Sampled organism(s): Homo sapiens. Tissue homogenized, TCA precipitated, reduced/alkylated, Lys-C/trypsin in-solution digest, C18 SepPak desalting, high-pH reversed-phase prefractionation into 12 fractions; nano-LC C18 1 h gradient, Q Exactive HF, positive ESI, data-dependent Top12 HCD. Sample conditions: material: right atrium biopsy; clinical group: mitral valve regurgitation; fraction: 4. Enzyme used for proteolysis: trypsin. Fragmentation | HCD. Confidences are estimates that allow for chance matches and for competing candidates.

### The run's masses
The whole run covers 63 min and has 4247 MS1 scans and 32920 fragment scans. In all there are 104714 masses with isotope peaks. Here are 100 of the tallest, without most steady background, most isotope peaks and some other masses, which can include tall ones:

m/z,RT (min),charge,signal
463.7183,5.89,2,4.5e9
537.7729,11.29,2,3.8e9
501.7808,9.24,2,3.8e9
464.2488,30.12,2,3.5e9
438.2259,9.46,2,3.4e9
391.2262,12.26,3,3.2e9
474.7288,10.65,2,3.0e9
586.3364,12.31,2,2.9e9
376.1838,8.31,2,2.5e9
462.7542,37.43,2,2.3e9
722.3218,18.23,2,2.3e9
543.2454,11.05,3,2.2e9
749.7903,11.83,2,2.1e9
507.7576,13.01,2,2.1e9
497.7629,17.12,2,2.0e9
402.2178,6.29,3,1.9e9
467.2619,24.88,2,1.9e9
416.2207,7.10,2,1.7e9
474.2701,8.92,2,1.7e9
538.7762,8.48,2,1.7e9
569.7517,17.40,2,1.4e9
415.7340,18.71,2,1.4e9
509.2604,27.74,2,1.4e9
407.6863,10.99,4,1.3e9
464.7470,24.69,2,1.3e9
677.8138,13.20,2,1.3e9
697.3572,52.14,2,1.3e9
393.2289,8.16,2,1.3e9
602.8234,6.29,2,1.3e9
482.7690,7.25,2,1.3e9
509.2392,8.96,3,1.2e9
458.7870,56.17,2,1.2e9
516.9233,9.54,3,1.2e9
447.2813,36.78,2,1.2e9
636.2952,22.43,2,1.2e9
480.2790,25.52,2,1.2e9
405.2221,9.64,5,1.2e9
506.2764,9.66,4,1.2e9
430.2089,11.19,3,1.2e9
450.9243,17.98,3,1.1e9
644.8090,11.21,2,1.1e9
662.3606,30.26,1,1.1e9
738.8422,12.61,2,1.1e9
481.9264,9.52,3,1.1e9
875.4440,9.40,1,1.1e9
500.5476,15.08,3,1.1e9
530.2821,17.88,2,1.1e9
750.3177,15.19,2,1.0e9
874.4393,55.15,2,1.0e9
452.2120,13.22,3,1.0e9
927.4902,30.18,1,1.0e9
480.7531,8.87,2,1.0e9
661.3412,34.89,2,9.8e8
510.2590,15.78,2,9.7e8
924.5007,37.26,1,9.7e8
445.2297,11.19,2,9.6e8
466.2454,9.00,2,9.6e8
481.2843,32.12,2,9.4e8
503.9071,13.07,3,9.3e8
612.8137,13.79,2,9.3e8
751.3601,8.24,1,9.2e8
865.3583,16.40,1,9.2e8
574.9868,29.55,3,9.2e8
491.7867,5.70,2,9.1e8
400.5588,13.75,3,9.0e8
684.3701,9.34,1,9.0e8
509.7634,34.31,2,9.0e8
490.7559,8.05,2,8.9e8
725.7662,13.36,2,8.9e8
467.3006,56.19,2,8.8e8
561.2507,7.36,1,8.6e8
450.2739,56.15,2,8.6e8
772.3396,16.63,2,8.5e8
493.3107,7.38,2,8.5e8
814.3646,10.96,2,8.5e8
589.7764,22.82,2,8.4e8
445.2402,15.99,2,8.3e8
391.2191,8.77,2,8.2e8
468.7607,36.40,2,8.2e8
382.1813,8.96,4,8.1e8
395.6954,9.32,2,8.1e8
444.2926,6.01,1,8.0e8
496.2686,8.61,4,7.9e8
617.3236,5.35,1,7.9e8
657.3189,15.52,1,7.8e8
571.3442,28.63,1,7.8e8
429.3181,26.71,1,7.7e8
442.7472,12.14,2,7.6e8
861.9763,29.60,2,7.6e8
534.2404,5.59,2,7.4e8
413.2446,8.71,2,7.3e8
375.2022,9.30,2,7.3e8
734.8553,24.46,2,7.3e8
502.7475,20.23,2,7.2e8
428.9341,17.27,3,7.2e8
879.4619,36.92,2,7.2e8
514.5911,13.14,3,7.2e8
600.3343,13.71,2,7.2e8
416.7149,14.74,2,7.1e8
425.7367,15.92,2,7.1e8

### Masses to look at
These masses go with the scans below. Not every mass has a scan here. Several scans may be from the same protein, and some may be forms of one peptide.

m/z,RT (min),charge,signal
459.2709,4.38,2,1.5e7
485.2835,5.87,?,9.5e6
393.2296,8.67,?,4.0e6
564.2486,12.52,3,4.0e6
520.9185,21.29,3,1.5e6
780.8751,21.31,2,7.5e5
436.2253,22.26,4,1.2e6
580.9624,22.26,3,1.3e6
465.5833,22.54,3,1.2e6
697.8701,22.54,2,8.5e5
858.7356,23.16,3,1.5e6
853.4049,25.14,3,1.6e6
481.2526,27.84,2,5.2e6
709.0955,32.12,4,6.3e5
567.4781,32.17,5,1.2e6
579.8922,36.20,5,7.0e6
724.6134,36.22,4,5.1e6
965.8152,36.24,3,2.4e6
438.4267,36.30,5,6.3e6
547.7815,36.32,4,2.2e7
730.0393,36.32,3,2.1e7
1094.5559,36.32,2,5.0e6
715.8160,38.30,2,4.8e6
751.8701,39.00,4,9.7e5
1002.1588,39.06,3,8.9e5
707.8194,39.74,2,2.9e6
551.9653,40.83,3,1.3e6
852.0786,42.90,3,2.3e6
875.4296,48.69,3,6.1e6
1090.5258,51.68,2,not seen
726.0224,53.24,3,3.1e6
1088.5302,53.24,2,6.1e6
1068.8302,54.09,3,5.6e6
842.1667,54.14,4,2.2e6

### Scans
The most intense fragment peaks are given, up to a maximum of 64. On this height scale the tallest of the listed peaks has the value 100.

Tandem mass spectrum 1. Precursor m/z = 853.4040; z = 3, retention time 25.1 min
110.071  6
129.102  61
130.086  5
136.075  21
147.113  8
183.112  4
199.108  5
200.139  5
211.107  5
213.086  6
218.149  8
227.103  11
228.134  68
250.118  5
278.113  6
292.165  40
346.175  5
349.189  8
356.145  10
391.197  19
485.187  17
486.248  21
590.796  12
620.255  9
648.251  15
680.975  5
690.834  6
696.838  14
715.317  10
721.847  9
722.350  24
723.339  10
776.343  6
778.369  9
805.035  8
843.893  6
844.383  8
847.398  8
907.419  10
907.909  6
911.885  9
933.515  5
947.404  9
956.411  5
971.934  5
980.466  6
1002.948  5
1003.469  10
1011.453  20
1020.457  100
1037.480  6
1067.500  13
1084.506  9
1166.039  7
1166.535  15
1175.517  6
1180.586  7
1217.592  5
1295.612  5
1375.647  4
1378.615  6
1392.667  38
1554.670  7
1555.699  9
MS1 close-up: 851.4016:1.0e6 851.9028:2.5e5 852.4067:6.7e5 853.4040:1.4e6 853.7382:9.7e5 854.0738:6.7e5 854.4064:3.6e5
Rank 1: LNYKPEEEYPDLSKHNN[+0.9840]HMAK
Assignment confidence: 65%
Not ruled out: LNYKPEEEYPDLSKHN[+0.9840]NHMAK (35%)
Assigned peaks for the first candidate: imm. H at 110.071, y1-18 at 129.102, y1-17 at 130.086, imm. Y at 136.075, y1 at 147.113, int(PE-28) at 199.108, a2 at 200.139, b2-17 at 211.107, int(PD) at 213.086, y2 at 218.149, int(PE) at 227.103, b2 at 228.134, int(NY-28) at 250.118, int(NY) at 278.113, int(YK) at 292.165, y3 at 349.189, int(PEE) at 356.145, b3 at 391.197, int(PEEE) at 485.187, y4 at 486.248, y10^2 at 590.796, int(PEEEY) at 648.251, y12^2 at 696.838, y6 at 715.317, y18^3 at 723.339, y13^2 at 778.369, parent-18^3 at 847.398, y15^2 at 907.419, y16^2 at 971.934, y8 at 980.466, b8 at 1003.469, y17-18^2 at 1011.453, y17^2 at 1020.457, y9 at 1067.500, y18^2 at 1084.506, y19^2 at 1166.039, b9 at 1166.535, y10 at 1180.586, y11 at 1295.612, y12-17 at 1375.647, b11 at 1378.615, y12 at 1392.667

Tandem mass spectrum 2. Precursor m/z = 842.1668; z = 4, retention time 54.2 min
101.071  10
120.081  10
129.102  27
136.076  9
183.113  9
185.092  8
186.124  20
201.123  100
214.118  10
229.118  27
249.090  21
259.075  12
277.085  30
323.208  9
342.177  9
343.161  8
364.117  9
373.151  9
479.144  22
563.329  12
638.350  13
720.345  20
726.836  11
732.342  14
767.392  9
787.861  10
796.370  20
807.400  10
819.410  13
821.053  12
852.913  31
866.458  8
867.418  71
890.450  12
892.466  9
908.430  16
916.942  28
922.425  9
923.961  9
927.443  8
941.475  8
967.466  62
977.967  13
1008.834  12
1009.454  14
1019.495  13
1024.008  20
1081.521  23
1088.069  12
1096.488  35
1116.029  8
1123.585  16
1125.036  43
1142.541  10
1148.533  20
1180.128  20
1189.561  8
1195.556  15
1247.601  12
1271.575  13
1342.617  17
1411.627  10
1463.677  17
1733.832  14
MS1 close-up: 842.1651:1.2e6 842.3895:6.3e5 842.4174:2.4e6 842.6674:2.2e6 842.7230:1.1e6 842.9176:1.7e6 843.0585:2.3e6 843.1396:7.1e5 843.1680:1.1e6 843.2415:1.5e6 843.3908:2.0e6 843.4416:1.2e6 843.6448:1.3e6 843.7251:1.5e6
Rank 1: DLNSDM[+15.9949]DSILASLKLPPKSEVSSDEDIQFR
Assignment confidence: 90%
Assigned peaks: imm. Q at 101.071, imm. F at 120.081, a2 at 201.123, b2 at 229.118, int(PPK) at 323.208, b3 at 343.161, y4 at 563.329, int(PPKSEV) at 638.350, y6 at 807.400, y15^2 at 867.418, y7 at 922.425, y16^2 at 923.961, y8 at 1009.454, y19^2 at 1088.069, y9 at 1096.488, y20^2 at 1123.585, y21^2 at 1180.128, y10 at 1195.556, y12 at 1411.627, y15 at 1733.832

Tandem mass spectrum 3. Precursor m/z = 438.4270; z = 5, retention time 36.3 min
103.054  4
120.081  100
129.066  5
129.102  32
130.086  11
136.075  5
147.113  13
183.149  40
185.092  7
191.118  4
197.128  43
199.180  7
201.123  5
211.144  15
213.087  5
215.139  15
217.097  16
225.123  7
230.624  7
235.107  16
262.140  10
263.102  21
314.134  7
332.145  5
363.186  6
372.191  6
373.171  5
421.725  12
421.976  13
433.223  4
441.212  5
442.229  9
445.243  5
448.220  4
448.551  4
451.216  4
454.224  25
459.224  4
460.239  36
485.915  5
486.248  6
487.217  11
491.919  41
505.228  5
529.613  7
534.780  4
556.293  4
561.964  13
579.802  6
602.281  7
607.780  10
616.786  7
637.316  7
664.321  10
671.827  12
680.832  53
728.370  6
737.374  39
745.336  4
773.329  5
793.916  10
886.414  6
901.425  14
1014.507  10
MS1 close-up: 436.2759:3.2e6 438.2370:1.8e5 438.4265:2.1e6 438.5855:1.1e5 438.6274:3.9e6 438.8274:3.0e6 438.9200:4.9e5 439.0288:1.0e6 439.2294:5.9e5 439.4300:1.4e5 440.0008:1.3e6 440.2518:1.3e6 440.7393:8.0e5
Rank 1: ELFDPIISDRHGGYKPTDK
Assignment confidence: 99%
Assigned peaks: imm. F at 120.081, y1-18 at 129.102, y1-17 at 130.086, imm. Y at 136.075, y1 at 147.113, int(PI-28) at 183.149, int(DP-28) at 185.092, int(IS) at 201.123, int(PI) at 211.144, int(DP) at 213.087, a2 at 215.139, b2-18 at 225.123, y4^2 at 230.624, int(FD-28) at 235.107, y2 at 262.140, int(FD) at 263.102, int(PTD) at 314.134, y3 at 363.186, b3-18 at 372.191, y8^2 at 433.223, y4-18 at 442.229, y12^3 at 454.224, y4 at 460.239, b4-18 at 487.217, y13^3 at 491.919, b4 at 505.228, y14^3 at 529.613, y15^3 at 561.964, y10^2 at 579.802, b5 at 602.281, y11^2 at 637.316, y12-18^2 at 671.827, y12^2 at 680.832, y13-18^2 at 728.370, y13^2 at 737.374, y14^2 at 793.916

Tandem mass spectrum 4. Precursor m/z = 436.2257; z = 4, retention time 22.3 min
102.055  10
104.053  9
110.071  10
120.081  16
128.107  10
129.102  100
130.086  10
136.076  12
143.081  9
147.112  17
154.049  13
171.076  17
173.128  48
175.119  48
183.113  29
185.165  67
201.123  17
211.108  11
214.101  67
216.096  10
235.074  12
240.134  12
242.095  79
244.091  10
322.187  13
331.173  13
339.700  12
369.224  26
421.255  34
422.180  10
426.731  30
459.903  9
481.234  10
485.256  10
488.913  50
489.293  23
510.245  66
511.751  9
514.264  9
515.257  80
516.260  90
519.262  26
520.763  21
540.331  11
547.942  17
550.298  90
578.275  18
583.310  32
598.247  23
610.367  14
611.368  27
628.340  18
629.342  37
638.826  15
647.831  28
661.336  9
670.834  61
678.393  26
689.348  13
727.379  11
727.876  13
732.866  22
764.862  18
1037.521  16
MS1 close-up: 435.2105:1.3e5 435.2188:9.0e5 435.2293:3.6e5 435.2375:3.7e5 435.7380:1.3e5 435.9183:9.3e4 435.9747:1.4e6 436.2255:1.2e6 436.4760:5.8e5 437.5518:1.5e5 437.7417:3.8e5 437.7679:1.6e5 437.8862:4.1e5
Rank 1: VISM[+15.9949]EKGGNMKEVFR via the M+1 peak
Assignment confidence: 99%
Assigned peaks: imm. E at 102.055, imm. M at 104.053, imm. F at 120.081, y1 at 175.119, a2 at 185.165, y2 at 322.187, y5^2 at 339.700, y3 at 421.255, y12^3 at 481.234, y13^3 at 510.245, y9^2 at 519.262, y14^3 at 547.942, y4 at 550.298, y10^2 at 583.310, y11-18^2 at 638.826, y11^2 at 647.831, y5 at 678.393, y13-64^2 at 732.866, y13^2 at 764.862, y9 at 1037.521

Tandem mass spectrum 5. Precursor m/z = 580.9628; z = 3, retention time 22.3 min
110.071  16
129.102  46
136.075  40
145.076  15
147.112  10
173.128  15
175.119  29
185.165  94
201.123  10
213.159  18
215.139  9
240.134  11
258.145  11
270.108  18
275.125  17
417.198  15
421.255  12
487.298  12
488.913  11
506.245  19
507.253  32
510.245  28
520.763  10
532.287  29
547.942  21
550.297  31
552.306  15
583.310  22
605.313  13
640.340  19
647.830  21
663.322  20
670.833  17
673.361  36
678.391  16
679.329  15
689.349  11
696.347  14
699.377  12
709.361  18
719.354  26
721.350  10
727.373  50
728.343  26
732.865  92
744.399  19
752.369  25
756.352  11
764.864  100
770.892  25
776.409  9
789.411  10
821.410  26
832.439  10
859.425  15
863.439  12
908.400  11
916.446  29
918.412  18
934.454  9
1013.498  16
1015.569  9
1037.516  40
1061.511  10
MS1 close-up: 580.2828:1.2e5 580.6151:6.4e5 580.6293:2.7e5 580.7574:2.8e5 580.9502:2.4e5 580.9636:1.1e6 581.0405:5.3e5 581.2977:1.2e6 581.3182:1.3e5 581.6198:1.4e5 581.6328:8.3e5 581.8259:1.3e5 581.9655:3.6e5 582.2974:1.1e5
Rank 1: VISM[+15.9949]EKGGNMKEVFR
Assignment confidence: 99%
Assigned peaks: y1 at 175.119, a2 at 185.165, b2 at 213.159, y3 at 421.255, y13^3 at 510.245, y4-18 at 532.287, y14^3 at 547.942, y4 at 550.297, y10^2 at 583.310, y11^2 at 647.830, y5 at 678.391, y12-64^2 at 689.349, y12^2 at 721.350, y13-64^2 at 732.865, y13-17^2 at 756.352, y13^2 at 764.864, y14-64^2 at 789.411, y14^2 at 821.410, y9 at 1037.516

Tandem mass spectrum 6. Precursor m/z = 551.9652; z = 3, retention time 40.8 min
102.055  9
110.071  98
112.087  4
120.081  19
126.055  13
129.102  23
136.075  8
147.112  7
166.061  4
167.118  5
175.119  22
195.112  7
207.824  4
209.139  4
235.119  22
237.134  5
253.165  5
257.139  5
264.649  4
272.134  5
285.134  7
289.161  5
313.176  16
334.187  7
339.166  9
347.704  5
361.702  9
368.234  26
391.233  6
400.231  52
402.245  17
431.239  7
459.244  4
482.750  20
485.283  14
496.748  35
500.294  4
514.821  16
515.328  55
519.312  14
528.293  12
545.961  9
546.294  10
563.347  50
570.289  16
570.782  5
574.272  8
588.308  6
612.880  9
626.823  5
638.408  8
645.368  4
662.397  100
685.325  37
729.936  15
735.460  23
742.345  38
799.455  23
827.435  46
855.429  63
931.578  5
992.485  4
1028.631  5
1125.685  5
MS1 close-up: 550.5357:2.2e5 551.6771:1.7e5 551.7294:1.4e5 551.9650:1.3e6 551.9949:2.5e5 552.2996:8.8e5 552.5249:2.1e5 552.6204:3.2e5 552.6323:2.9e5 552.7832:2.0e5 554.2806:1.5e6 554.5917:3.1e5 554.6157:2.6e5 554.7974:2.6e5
Rank 1: IRNGEN[+0.9840]GIHFLLNR
Assignment confidence: 85%
Not ruled out: IRN[+0.9840]GENGIHFLLNR (10%)
Assigned peaks for the first candidate: imm. E at 102.055, imm. H at 110.071, imm. R-17 at 112.087, imm. F at 120.081, y1 at 175.119, b2-17 at 253.165, int(HF-28) at 257.139, y2-17 at 272.134, int(HF) at 285.134, y2 at 289.161, y6^2 at 400.231, y3 at 402.245, y8^2 at 485.283, b9^2 at 496.748, y4 at 515.328, parent-18^3 at 545.961, parent-17^3 at 546.294, b11^2 at 626.823, y5-17 at 645.368, y5 at 662.397, b6 at 685.325, b7 at 742.345, y6 at 799.455, a8 at 827.435, b8 at 855.429, b9 at 992.485

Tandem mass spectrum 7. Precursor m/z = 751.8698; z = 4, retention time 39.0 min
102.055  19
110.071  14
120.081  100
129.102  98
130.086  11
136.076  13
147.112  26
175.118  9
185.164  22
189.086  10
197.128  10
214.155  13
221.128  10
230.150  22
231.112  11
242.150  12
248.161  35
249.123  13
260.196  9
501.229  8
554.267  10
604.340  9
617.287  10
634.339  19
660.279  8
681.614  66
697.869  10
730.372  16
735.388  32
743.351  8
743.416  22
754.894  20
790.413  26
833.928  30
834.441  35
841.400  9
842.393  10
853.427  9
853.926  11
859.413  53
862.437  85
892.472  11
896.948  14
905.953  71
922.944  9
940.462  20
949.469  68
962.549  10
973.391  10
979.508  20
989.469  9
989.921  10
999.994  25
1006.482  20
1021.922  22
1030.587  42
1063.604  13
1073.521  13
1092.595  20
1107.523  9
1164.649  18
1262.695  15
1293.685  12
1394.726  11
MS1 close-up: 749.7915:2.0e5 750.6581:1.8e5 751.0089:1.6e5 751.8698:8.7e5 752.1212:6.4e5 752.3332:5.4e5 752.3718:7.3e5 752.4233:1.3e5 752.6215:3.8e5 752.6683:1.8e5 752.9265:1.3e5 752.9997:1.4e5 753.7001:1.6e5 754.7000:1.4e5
Rank 1: TKSENGLEFTSSGSANTETTKVTGSLETK
Assignment confidence: 99%
Assigned peaks: imm. E at 102.055, imm. F at 120.081, y1-18 at 129.102, y1-17 at 130.086, y1 at 147.112, int(TS) at 189.086, int(FT-28) at 221.128, b2 at 230.150, int(FT-18) at 231.112, y2 at 248.161, int(FT) at 249.123, b10^2 at 554.267, b6 at 617.287, y6 at 634.339, y13^2 at 697.869, b7 at 730.372, y7 at 735.388, y14^2 at 754.894, y15^2 at 790.413, y16^2 at 833.928, b8-18 at 841.400, b8-17 at 842.393, y17-18^2 at 853.427, y17-17^2 at 853.926, b8 at 859.413, y17^2 at 862.437, y18-18^2 at 896.948, y18^2 at 905.953, y19-18^2 at 940.462, y19^2 at 949.469, y9 at 962.549, y20^2 at 999.994, b9 at 1006.482, y10 at 1063.604, y21^2 at 1073.521, b10 at 1107.523, y11 at 1164.649, y12 at 1293.685, y13 at 1394.726

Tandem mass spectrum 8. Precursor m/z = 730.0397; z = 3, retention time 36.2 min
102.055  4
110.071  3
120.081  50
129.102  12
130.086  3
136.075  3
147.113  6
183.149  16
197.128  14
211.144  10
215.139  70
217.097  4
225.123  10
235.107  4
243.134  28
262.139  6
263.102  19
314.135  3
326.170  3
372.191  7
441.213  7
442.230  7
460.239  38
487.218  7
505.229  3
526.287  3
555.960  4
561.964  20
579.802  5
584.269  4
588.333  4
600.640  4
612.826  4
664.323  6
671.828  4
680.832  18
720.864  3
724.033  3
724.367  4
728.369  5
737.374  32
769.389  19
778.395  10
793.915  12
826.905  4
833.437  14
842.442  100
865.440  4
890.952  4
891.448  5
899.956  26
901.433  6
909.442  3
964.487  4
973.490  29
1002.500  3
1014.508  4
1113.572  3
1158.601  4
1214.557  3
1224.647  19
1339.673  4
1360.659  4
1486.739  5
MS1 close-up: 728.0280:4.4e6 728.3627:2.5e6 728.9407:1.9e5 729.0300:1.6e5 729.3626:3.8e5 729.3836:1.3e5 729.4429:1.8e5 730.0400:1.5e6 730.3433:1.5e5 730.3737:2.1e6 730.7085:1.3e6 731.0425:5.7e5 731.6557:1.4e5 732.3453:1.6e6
Same neutral mass as scan 3, in a different charge state and at about the same time. Shared peaks include scan 3's b4, y1, y2, y4, y10^2, y12^2, y13^2 and y14^2.
Rank 1: ELFDPIISDRHGGYKPTDK
Assignment confidence: 99%
Assigned peaks: a1 at 102.055, imm. H at 110.071, imm. F at 120.081, y1-18 at 129.102, y1-17 at 130.086, imm. Y at 136.075, y1 at 147.113, int(PI-28) at 183.149, int(PI) at 211.144, a2 at 215.139, b2-18 at 225.123, int(FD-28) at 235.107, b2 at 243.134, y2 at 262.139, int(FD) at 263.102, int(PTD) at 314.135, int(DPI) at 326.170, b3-18 at 372.191, y4-18 at 442.230, y4 at 460.239, b4-18 at 487.218, b4 at 505.229, int(PIISD) at 526.287, y10^2 at 579.802, b5-18 at 584.269, y5 at 588.333, y12-18^2 at 671.828, y12^2 at 680.832, parent-18^3 at 724.033, parent-17^3 at 724.367, y13-18^2 at 728.369, y13^2 at 737.374, y14^2 at 793.915, y15-18^2 at 833.437, y15^2 at 842.442, y8 at 865.440, y16-18^2 at 890.952, y16-17^2 at 891.448, y16^2 at 899.956, y17-18^2 at 964.487, y17^2 at 973.490, y9 at 1002.500, y10 at 1158.601, y12 at 1360.659

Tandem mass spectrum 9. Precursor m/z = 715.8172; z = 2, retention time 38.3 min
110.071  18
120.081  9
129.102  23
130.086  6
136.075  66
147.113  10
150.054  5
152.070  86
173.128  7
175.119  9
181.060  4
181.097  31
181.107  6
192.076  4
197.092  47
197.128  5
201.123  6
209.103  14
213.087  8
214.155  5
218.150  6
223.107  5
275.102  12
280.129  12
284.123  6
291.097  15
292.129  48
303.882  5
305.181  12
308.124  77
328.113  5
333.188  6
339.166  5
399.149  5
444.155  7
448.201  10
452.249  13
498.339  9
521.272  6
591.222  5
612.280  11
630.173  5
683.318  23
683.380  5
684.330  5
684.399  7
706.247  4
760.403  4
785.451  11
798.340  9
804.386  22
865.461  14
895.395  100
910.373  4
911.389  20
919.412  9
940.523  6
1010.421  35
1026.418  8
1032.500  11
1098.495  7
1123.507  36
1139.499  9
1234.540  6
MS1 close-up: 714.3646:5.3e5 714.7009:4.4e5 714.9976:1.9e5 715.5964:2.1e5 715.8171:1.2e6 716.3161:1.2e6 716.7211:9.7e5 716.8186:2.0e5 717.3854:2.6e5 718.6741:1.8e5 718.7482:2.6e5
Rank 1: not identified

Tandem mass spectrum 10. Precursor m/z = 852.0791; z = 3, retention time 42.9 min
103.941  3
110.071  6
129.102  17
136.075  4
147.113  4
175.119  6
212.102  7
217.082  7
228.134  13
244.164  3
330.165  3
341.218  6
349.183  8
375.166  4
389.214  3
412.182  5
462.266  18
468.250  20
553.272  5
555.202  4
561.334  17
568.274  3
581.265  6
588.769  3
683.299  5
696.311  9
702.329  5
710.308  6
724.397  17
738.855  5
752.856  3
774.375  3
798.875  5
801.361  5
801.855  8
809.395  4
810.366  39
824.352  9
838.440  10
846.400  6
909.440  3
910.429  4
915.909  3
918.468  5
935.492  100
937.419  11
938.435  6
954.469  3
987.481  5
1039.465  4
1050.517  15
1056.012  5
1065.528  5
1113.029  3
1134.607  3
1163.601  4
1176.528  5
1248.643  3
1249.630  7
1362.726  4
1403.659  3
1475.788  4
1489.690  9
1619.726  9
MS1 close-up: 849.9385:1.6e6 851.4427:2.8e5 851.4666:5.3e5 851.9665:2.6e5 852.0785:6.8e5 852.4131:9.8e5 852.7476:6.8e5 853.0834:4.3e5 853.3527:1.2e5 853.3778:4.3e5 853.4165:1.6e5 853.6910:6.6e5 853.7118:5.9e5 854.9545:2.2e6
Rank 1: TDLNHENLKGGD[-18.0106]DLDPNYVLSSR
Assignment confidence: 45%
Not ruled out: TDLNHENLKGGDD[-18.0106]LDPNYVLSSR (45%)
Assigned peaks for the first candidate: imm. H at 110.071, imm. Y at 136.075, y1 at 175.119, int(PN) at 212.102, b2 at 217.082, int(LN) at 228.134, b3 at 330.165, y3 at 349.183, int(PNY) at 375.166, y4 at 462.266, y8^2 at 468.250, a5 at 553.272, y5 at 561.334, b5 at 581.265, b13^2 at 696.311, b6 at 710.308, y6 at 724.397, b14^2 at 752.856, b15-18^2 at 801.361, b15-17^2 at 801.855, y15^2 at 809.395, b15^2 at 810.366, b7 at 824.352, y7 at 838.440, parent-17^3 at 846.400, b17^2 at 915.909, y8-17 at 918.468, y8 at 935.492, y18^2 at 987.481, y9 at 1050.517, y19^2 at 1056.012, b9 at 1065.528, y20^2 at 1113.029, y10 at 1163.601, y14 at 1489.690, b15 at 1619.726

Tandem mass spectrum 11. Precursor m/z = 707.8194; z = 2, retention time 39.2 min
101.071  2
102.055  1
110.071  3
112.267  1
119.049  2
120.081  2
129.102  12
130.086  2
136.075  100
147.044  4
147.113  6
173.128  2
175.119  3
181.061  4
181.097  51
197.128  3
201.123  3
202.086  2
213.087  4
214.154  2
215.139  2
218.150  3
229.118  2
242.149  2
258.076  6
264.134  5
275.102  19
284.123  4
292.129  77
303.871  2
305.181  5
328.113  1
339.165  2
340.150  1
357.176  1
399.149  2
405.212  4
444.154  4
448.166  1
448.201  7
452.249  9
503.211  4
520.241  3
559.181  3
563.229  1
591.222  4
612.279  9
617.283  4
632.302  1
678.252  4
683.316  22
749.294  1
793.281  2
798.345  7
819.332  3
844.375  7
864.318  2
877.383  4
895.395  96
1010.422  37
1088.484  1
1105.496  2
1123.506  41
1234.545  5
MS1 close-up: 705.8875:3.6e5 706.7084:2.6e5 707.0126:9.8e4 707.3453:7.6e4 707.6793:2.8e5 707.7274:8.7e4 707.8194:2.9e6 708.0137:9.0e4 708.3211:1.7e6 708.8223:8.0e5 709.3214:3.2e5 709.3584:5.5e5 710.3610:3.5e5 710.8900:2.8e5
Rank 1: YQIDPDAC[+57.0215]FSAK
Assignment confidence: 99%
Assigned peaks: imm. Q at 101.071, imm. F at 120.081, y1-18 at 129.102, y1-17 at 130.086, imm. Y at 136.075, y1 at 147.113, y2-17 at 201.123, int(DP) at 213.087, int(QI-28) at 214.154, y2 at 218.150, int(ID) at 229.118, int(QI) at 242.149, a2 at 264.134, b2-17 at 275.102, int(PDA) at 284.123, b2 at 292.129, y3 at 305.181, int(DPD) at 328.113, int(QID) at 357.176, int(DPDA) at 399.149, b3 at 405.212, int(PDAC[+57.0215]) at 444.154, y8^2 at 448.201, y4 at 452.249, b4-17 at 503.211, b4 at 520.241, int(PDAC[+57.0215]F) at 591.222, y5 at 612.279, int(PDAC[+57.0215]FS) at 678.252, y6 at 683.316, y7 at 798.345, y8-18 at 877.383, y8 at 895.395, y9 at 1010.422, y10-18 at 1105.496, y10 at 1123.506, y11-17 at 1234.545

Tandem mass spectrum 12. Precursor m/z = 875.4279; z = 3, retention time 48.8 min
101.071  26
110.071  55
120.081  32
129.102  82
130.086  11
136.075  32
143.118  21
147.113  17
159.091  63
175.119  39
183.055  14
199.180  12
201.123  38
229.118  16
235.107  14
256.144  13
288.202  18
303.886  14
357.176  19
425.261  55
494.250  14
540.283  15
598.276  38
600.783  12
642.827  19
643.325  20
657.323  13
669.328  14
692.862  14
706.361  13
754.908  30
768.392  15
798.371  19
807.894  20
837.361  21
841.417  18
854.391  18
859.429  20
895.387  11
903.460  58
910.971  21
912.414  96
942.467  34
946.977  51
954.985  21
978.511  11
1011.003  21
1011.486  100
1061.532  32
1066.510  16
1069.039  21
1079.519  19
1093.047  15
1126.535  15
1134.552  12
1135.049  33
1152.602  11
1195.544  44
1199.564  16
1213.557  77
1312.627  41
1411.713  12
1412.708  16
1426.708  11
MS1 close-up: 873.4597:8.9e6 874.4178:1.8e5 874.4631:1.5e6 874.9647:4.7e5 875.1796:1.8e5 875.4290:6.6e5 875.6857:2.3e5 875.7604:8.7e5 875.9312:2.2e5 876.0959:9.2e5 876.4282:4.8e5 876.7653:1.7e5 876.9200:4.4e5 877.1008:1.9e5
Rank 1: GIWHNDNKSFLVW[+15.9949]VNEEDHLR
Assignment confidence: 90%
Assigned peaks: imm. H at 110.071, imm. F at 120.081, a2 at 143.118, imm. W at 159.091, y1 at 175.119, int(SF) at 235.107, y2 at 288.202, y3 at 425.261, b4 at 494.250, y4 at 540.283, y9-18^2 at 598.276, y5 at 669.328, b12^2 at 706.361, y6 at 798.371, b7 at 837.361, y7-17 at 895.387, y7 at 912.414, y15-18^2 at 942.467, y8 at 1011.486, y18^2 at 1134.552, y18^2 13C at 1135.049, y9-18 at 1195.544, b10 at 1199.564, y9 at 1213.557, b11 at 1312.627, b12 at 1411.713, b12 13C at 1412.708

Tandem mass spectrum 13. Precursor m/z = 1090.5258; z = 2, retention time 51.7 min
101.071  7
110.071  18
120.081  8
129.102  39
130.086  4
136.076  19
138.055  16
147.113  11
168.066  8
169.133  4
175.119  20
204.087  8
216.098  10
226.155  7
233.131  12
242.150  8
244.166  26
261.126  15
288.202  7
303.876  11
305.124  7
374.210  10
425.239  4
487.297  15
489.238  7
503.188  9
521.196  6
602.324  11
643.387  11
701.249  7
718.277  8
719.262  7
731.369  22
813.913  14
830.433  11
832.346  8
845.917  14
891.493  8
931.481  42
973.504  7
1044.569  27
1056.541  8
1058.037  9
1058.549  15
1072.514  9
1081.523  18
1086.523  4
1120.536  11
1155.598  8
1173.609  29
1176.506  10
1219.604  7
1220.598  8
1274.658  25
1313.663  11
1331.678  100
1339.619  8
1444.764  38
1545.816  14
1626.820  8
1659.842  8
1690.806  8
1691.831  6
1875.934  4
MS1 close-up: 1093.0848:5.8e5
Rank 1: W[+3.9949]NTDNTLGTEITVEDQLAR
Assignment confidence: 85%
Assigned peaks: imm. Q at 101.071, y1 at 175.119, int(NT) at 216.098, int(QL) at 242.150, b2 at 305.124, y4 at 487.297, b4-18 at 503.188, b4 at 521.196, y5 at 602.324, b6-18 at 718.277, b6-17 at 719.262, y6 at 731.369, y7 at 830.433, b7-17 at 832.346, y8 at 931.481, y9 at 1044.569, parent-18^2 at 1081.523, y10-18 at 1155.598, y10 at 1173.609, y11 at 1274.658, y12-18 at 1313.663, y12 at 1331.678, y13 at 1444.764, y14 at 1545.816, y15 at 1659.842, y17 at 1875.934

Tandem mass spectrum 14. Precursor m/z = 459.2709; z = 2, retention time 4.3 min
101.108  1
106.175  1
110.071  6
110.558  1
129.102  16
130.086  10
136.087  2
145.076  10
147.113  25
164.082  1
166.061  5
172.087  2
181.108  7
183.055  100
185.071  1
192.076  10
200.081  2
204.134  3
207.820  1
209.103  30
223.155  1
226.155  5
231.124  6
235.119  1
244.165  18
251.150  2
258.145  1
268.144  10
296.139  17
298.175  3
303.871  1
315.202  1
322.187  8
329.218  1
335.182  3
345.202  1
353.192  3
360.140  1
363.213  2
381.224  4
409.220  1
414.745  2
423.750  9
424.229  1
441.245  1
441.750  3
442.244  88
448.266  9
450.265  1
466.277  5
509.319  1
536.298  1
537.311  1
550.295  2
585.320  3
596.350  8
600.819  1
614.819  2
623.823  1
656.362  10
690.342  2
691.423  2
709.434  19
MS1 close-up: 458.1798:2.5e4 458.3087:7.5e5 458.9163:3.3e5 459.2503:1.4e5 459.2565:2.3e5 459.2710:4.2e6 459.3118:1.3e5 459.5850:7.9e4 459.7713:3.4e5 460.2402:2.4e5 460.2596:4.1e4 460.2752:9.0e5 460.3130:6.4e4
Rank 1: AHLSKHPK
Assignment confidence: 99%
Assigned peaks: imm. K at 101.108, imm. H at 110.071, y1-18 at 129.102, y1-17 at 130.086, y1 at 147.113, a2 at 181.108, b2 at 209.103, y2-18 at 226.155, y2 at 244.165, b3 at 322.187, int(LSK) at 329.218, int(SKH-18) at 335.182, int(SKH) at 353.192, y3-18 at 363.213, y3 at 381.224, b4 at 409.220, y7-18^2 at 414.745, y7^2 at 423.750, parent-18^2 at 450.265, int(HLSK) at 466.277, y4 at 509.319, b5 at 537.311, y5 at 596.350, b6-18 at 656.362, y6-18 at 691.423, y6 at 709.434

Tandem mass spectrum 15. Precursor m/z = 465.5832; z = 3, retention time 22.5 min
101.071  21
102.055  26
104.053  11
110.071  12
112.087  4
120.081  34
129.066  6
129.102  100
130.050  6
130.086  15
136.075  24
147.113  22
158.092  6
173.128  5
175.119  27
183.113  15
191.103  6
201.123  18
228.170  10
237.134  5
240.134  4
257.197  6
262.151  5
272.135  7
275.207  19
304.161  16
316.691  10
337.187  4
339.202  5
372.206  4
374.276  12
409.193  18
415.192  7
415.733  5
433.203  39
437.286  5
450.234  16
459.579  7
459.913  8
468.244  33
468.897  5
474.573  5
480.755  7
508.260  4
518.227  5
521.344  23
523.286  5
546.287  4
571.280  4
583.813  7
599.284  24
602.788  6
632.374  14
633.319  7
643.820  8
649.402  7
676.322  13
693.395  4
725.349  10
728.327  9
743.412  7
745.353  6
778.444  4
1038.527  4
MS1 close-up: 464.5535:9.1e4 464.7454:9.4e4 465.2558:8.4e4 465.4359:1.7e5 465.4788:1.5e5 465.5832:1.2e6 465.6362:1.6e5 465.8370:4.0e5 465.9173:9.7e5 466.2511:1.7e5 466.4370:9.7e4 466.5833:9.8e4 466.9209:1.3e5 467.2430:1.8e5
Rank 1: EVKEMEQFVKK
Assignment confidence: 99%
Assigned peaks: imm. Q at 101.071, a1 at 102.055, imm. M at 104.053, imm. F at 120.081, y1-18 at 129.102, y1-17 at 130.086, y1 at 147.113, a2 at 201.123, y2-18 at 257.197, y2 at 275.207, y5-17^2 at 316.691, b3-18 at 339.202, y3 at 374.276, parent-18^3 at 459.579, parent-18^3 13C at 459.913, b4-18 at 468.244, int(KEME) at 518.227, y4 at 521.344, y9^2 at 583.813, b5-18 at 599.284, y5-17 at 632.374, y5 at 649.402, b6-18 at 728.327, y6 at 778.444, y8 at 1038.527

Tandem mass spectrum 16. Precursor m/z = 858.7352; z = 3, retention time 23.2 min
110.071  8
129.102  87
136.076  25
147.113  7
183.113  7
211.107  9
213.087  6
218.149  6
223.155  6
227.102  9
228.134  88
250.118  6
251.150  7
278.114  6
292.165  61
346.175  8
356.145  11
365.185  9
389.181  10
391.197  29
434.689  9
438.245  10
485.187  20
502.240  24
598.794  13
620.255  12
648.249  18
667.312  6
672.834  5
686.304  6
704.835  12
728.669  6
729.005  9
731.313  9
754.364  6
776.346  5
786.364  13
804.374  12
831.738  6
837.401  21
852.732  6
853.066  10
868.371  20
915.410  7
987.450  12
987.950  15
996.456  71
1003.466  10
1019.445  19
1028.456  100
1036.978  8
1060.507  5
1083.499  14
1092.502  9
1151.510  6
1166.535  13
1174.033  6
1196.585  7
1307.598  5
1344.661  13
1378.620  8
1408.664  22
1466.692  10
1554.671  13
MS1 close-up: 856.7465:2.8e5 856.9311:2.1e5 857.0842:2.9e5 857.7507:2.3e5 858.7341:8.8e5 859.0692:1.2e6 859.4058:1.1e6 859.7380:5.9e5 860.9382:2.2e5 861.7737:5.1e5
Rank 1: LNYKPEEEYPDLSKHNN[+0.9840]HM[+15.9949]AK
Assignment confidence: 70%
Not ruled out: LNYKPEEEYPDLSKHN[+0.9840]NHM[+15.9949]AK (30%)
Assigned peaks for the first candidate: imm. H at 110.071, y1-18 at 129.102, imm. Y at 136.076, y1 at 147.113, b2-17 at 211.107, int(PD) at 213.087, y2 at 218.149, int(PE) at 227.102, b2 at 228.134, int(NY-28) at 250.118, int(NY) at 278.114, int(YK) at 292.165, int(PEE) at 356.145, y3 at 365.185, b3 at 391.197, y7^2 at 434.689, y4-64 at 438.245, int(PEEE) at 485.187, y4 at 502.240, y10^2 at 598.794, int(PEEEY) at 648.249, y6-64 at 667.312, y12-64^2 at 672.834, y12^2 at 704.835, y18^3 at 728.669, y18^3 13C at 729.005, y6 at 731.313, y13-64^2 at 754.364, y13^2 at 786.364, y7-64 at 804.374, parent-64^3 at 837.401, parent-18^3 at 852.732, parent-17^3 at 853.066, y7 at 868.371, y15^2 at 915.410, y17-64^2 at 996.456, b8 at 1003.466, y17-18^2 at 1019.445, y17^2 at 1028.456, b17^2 at 1036.978, y18-64^2 at 1060.507, y9 at 1083.499, y18^2 at 1092.502, b9 at 1166.535, y19^2 at 1174.033, y10 at 1196.585, y12-64 at 1344.661, b11 at 1378.620, y12 at 1408.664

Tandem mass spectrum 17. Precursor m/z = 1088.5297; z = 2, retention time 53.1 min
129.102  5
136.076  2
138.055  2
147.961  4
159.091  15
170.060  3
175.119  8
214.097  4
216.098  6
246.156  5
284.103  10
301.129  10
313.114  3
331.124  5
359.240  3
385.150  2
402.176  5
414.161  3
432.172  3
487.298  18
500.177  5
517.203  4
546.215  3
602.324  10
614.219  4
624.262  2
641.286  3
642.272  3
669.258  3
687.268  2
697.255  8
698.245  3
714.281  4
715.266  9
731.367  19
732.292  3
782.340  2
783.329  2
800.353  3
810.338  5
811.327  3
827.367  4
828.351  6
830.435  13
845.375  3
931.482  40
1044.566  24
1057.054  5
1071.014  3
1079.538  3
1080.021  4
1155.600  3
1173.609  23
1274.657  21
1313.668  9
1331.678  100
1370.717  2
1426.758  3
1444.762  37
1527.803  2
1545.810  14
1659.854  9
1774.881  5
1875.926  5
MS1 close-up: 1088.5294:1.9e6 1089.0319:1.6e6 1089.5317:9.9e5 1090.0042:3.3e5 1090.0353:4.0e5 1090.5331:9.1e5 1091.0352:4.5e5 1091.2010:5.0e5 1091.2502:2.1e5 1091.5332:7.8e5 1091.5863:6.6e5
Against scan 13, this peptide measures about 3.99 Da lighter. Recurring here: scan 13's y9, y10, y11, y12, y13, y14, y15 and y17. Shifted by that mass: scan 13's b2 to 301.129, b4 to 517.203.
Rank 1: WNTDNTLGTEITVEDQLAR
Assignment confidence: 99%
Assigned peaks: imm. W at 159.091, y1 at 175.119, int(NT) at 216.098, y2 at 246.156, b2-17 at 284.103, b2 at 301.129, int(NTD-18) at 313.114, int(NTD) at 331.124, y3 at 359.240, b3-17 at 385.150, b3 at 402.176, int(TDNT) at 432.172, y4 at 487.298, b4-17 at 500.177, b4 at 517.203, y5 at 602.324, b5-17 at 614.219, b6-18 at 714.281, b6-17 at 715.266, y6 at 731.367, b6 at 732.292, b7-18 at 827.367, b7-17 at 828.351, y7 at 830.435, b7 at 845.375, y8 at 931.482, y9 at 1044.566, parent-17^2 at 1080.021, y10-18 at 1155.600, y10 at 1173.609, y11 at 1274.657, y12-18 at 1313.668, y12 at 1331.678, y13-18 at 1426.758, y13 at 1444.762, y14-18 at 1527.803, y14 at 1545.810, y15 at 1659.854, y16 at 1774.881, y17 at 1875.926

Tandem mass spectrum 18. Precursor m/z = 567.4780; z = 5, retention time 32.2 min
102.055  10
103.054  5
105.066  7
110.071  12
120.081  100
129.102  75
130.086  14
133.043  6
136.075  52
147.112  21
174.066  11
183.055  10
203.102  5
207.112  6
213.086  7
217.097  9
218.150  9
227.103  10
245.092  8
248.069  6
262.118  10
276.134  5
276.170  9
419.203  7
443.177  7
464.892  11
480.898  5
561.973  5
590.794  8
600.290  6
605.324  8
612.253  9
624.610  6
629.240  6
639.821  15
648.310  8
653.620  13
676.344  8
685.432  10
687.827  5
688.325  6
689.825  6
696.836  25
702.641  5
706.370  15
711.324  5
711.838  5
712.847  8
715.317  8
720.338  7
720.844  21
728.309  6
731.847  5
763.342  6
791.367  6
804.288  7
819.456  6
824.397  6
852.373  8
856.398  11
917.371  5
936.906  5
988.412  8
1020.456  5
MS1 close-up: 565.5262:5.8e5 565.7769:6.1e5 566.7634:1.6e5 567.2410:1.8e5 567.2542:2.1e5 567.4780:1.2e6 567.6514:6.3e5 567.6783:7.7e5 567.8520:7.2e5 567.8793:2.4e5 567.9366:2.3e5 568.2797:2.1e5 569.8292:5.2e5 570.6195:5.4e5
Rank 1: FKLNYKPEEEYPDLSKHN[+0.9840]NHMAK
Assignment confidence: 90%
Not ruled out: FKLNYKPEEEYPDLSKHNN[+0.9840]HMAK (5%)
Assigned peaks for the first candidate: imm. E at 102.055, imm. H at 110.071, imm. F at 120.081, y1-18 at 129.102, y1-17 at 130.086, imm. Y at 136.075, y1 at 147.112, int(PD) at 213.086, y2 at 218.150, int(PE) at 227.103, b2 at 276.170, y12^3 at 464.892, y10^2 at 590.794, y5 at 600.290, b10^2 at 639.821, y11^2 at 648.310, y12-18^2 at 687.827, y12-17^2 at 688.325, y12^2 at 696.836, y6 at 715.317, y7 at 852.373, y17^2 at 1020.456

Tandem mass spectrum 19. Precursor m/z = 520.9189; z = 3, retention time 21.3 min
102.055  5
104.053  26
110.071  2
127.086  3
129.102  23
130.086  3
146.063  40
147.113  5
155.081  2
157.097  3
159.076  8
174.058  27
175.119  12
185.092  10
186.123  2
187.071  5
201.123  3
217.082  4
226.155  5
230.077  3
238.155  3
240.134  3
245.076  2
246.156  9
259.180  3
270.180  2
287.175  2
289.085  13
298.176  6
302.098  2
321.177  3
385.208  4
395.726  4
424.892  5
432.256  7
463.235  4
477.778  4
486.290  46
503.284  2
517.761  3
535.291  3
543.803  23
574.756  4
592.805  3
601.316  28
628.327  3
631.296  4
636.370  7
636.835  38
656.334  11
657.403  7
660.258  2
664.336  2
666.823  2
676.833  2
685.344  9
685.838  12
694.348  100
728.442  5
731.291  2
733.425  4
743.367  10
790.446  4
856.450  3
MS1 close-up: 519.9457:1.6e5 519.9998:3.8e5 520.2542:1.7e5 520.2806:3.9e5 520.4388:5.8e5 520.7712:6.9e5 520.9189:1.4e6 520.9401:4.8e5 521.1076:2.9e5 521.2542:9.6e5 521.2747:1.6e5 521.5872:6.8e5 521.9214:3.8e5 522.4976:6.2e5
Rank 1: [+42.0106]-MDADDSRAPKGSLR
Assignment confidence: 99%
Assigned peaks: imm. M at 104.053, a1 at 146.063, int(DA-28) at 159.076, b1 at 174.058, y1 at 175.119, int(KG) at 186.123, int(DA) at 187.071, int(SL) at 201.123, int(PK) at 226.155, b2 at 289.085, int(DAD) at 302.098, y12^3 at 424.892, y4 at 432.256, y13^3 at 463.235, y9-17^2 at 477.778, y9^2 at 486.290, y10-17^2 at 535.291, y10^2 at 543.803, y11-17^2 at 592.805, y11^2 at 601.316, y12-17^2 at 628.327, y12^2 at 636.835, y6 at 657.403, y13-18^2 at 685.344, y13-17^2 at 685.838, y13^2 at 694.348, y7 at 728.442

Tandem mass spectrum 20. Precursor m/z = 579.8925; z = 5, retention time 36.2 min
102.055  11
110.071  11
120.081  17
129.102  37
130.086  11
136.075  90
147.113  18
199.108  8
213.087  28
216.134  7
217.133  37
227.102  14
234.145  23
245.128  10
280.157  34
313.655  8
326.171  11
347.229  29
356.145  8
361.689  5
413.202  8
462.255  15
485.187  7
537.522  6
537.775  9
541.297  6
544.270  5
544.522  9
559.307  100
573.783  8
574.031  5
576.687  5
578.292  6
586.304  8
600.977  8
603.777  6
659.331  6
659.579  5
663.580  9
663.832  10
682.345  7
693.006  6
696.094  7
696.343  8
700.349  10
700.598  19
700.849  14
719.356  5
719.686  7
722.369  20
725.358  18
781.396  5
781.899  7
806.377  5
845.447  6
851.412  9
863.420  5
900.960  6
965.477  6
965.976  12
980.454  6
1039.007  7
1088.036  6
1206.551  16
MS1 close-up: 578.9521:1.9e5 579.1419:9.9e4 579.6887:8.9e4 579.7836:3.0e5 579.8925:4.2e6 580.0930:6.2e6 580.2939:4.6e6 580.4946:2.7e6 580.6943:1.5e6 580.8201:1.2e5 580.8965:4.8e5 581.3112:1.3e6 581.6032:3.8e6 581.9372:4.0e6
Rank 1: PFGNTHNKFKLNYKPEEEYPDLSK
Assignment confidence: 99%
Assigned peaks: imm. E at 102.055, imm. H at 110.071, imm. F at 120.081, y1-18 at 129.102, y1-17 at 130.086, imm. Y at 136.075, y1 at 147.113, int(PE-28) at 199.108, int(PD) at 213.087, y2-18 at 216.134, a2 at 217.133, int(PE) at 227.102, y2 at 234.145, b2 at 245.128, y5^2 at 280.157, int(PDL) at 326.171, y3 at 347.229, int(PEE) at 356.145, y6^2 at 361.689, int(PDLS) at 413.202, y4 at 462.255, int(PEEE) at 485.187, y5-18 at 541.297, y5 at 559.307, b10^2 at 586.304, y10^2 at 603.777, b17^3 at 682.345, y6 at 722.369, b18^3 at 725.358, b13^2 at 781.396, b13^2 13C at 781.899, y13^2 at 806.377, b14^2 at 845.447, y7 at 851.412, y8 at 980.454, y10 at 1206.551

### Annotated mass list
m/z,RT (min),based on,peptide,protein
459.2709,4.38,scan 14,AHLSKHPK,CKM
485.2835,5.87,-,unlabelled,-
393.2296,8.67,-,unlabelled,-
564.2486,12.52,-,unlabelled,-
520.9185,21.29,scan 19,[+42.0106]-MDADDSRAPKGSLR,PFKP
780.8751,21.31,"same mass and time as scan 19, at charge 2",[+42.0106]-MDADDSRAPKGSLR,PFKP
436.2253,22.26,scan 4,VISM[+15.9949]EKGGNMKEVFR via the M+1 peak,CKM
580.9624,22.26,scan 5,VISM[+15.9949]EKGGNMKEVFR,CKM
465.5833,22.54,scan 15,EVKEMEQFVKK,TES
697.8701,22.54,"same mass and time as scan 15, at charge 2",EVKEMEQFVKK,TES
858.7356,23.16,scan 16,LNYKPEEEYPDLSKHNN[+0.9840]HM[+15.9949]AK (site uncertain),CKM
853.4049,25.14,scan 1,LNYKPEEEYPDLSKHNN[+0.9840]HMAK (site uncertain),CKM
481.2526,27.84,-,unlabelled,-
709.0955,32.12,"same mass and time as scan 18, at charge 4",FKLNYKPEEEYPDLSKHN[+0.9840]NHMAK (site uncertain),CKM
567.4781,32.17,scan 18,FKLNYKPEEEYPDLSKHN[+0.9840]NHMAK (site uncertain),CKM
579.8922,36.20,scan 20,PFGNTHNKFKLNYKPEEEYPDLSK,CKM
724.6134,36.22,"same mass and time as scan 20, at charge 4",PFGNTHNKFKLNYKPEEEYPDLSK,CKM
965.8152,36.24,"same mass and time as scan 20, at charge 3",PFGNTHNKFKLNYKPEEEYPDLSK,CKM
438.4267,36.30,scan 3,ELFDPIISDRHGGYKPTDK,CKM
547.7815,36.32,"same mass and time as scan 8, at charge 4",ELFDPIISDRHGGYKPTDK,CKM
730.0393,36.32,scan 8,ELFDPIISDRHGGYKPTDK,CKM
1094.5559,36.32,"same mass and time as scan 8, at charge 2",ELFDPIISDRHGGYKPTDK,CKM
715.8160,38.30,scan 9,unlabelled,-
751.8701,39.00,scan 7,TKSENGLEFTSSGSANTETTKVTGSLETK,VDAC1
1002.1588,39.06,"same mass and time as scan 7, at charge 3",TKSENGLEFTSSGSANTETTKVTGSLETK,VDAC1
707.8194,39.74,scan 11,YQIDPDAC[+57.0215]FSAK,VDAC1
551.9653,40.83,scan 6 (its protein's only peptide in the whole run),IRNGEN[+0.9840]GIHFLLNR (site uncertain),GRSF1 (rests on one peptide)
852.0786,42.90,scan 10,TDLNHENLKGGD[-18.0106]DLDPNYVLSSR (site uncertain),CKM
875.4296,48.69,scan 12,GIWHNDNKSFLVW[+15.9949]VNEEDHLR,CKM
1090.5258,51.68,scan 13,W[+3.9949]NTDNTLGTEITVEDQLAR,VDAC1
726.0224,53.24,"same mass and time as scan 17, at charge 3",WNTDNTLGTEITVEDQLAR,VDAC1
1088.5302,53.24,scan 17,WNTDNTLGTEITVEDQLAR,VDAC1
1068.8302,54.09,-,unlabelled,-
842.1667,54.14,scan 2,DLNSDM[+15.9949]DSILASLKLPPKSEVSSDEDIQFR,HADHA

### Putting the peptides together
- Scans 1, 3, 4, 5, 8, 10, 12, 14, 16, 18 and 20: 8 peptides of Creatine kinase M-type (CKM, P06732). These scans cover residues 2-32, 87-105, 108-130, 216-251 and 300-307 of its 381 residues.
- Scans 7, 11, 13 and 17: 3 peptides of Non-selective voltage-gated ion channel VDAC1 (VDAC1, P21796). These scans cover residues 33-61, 75-93 and 225-236 of its 283 residues.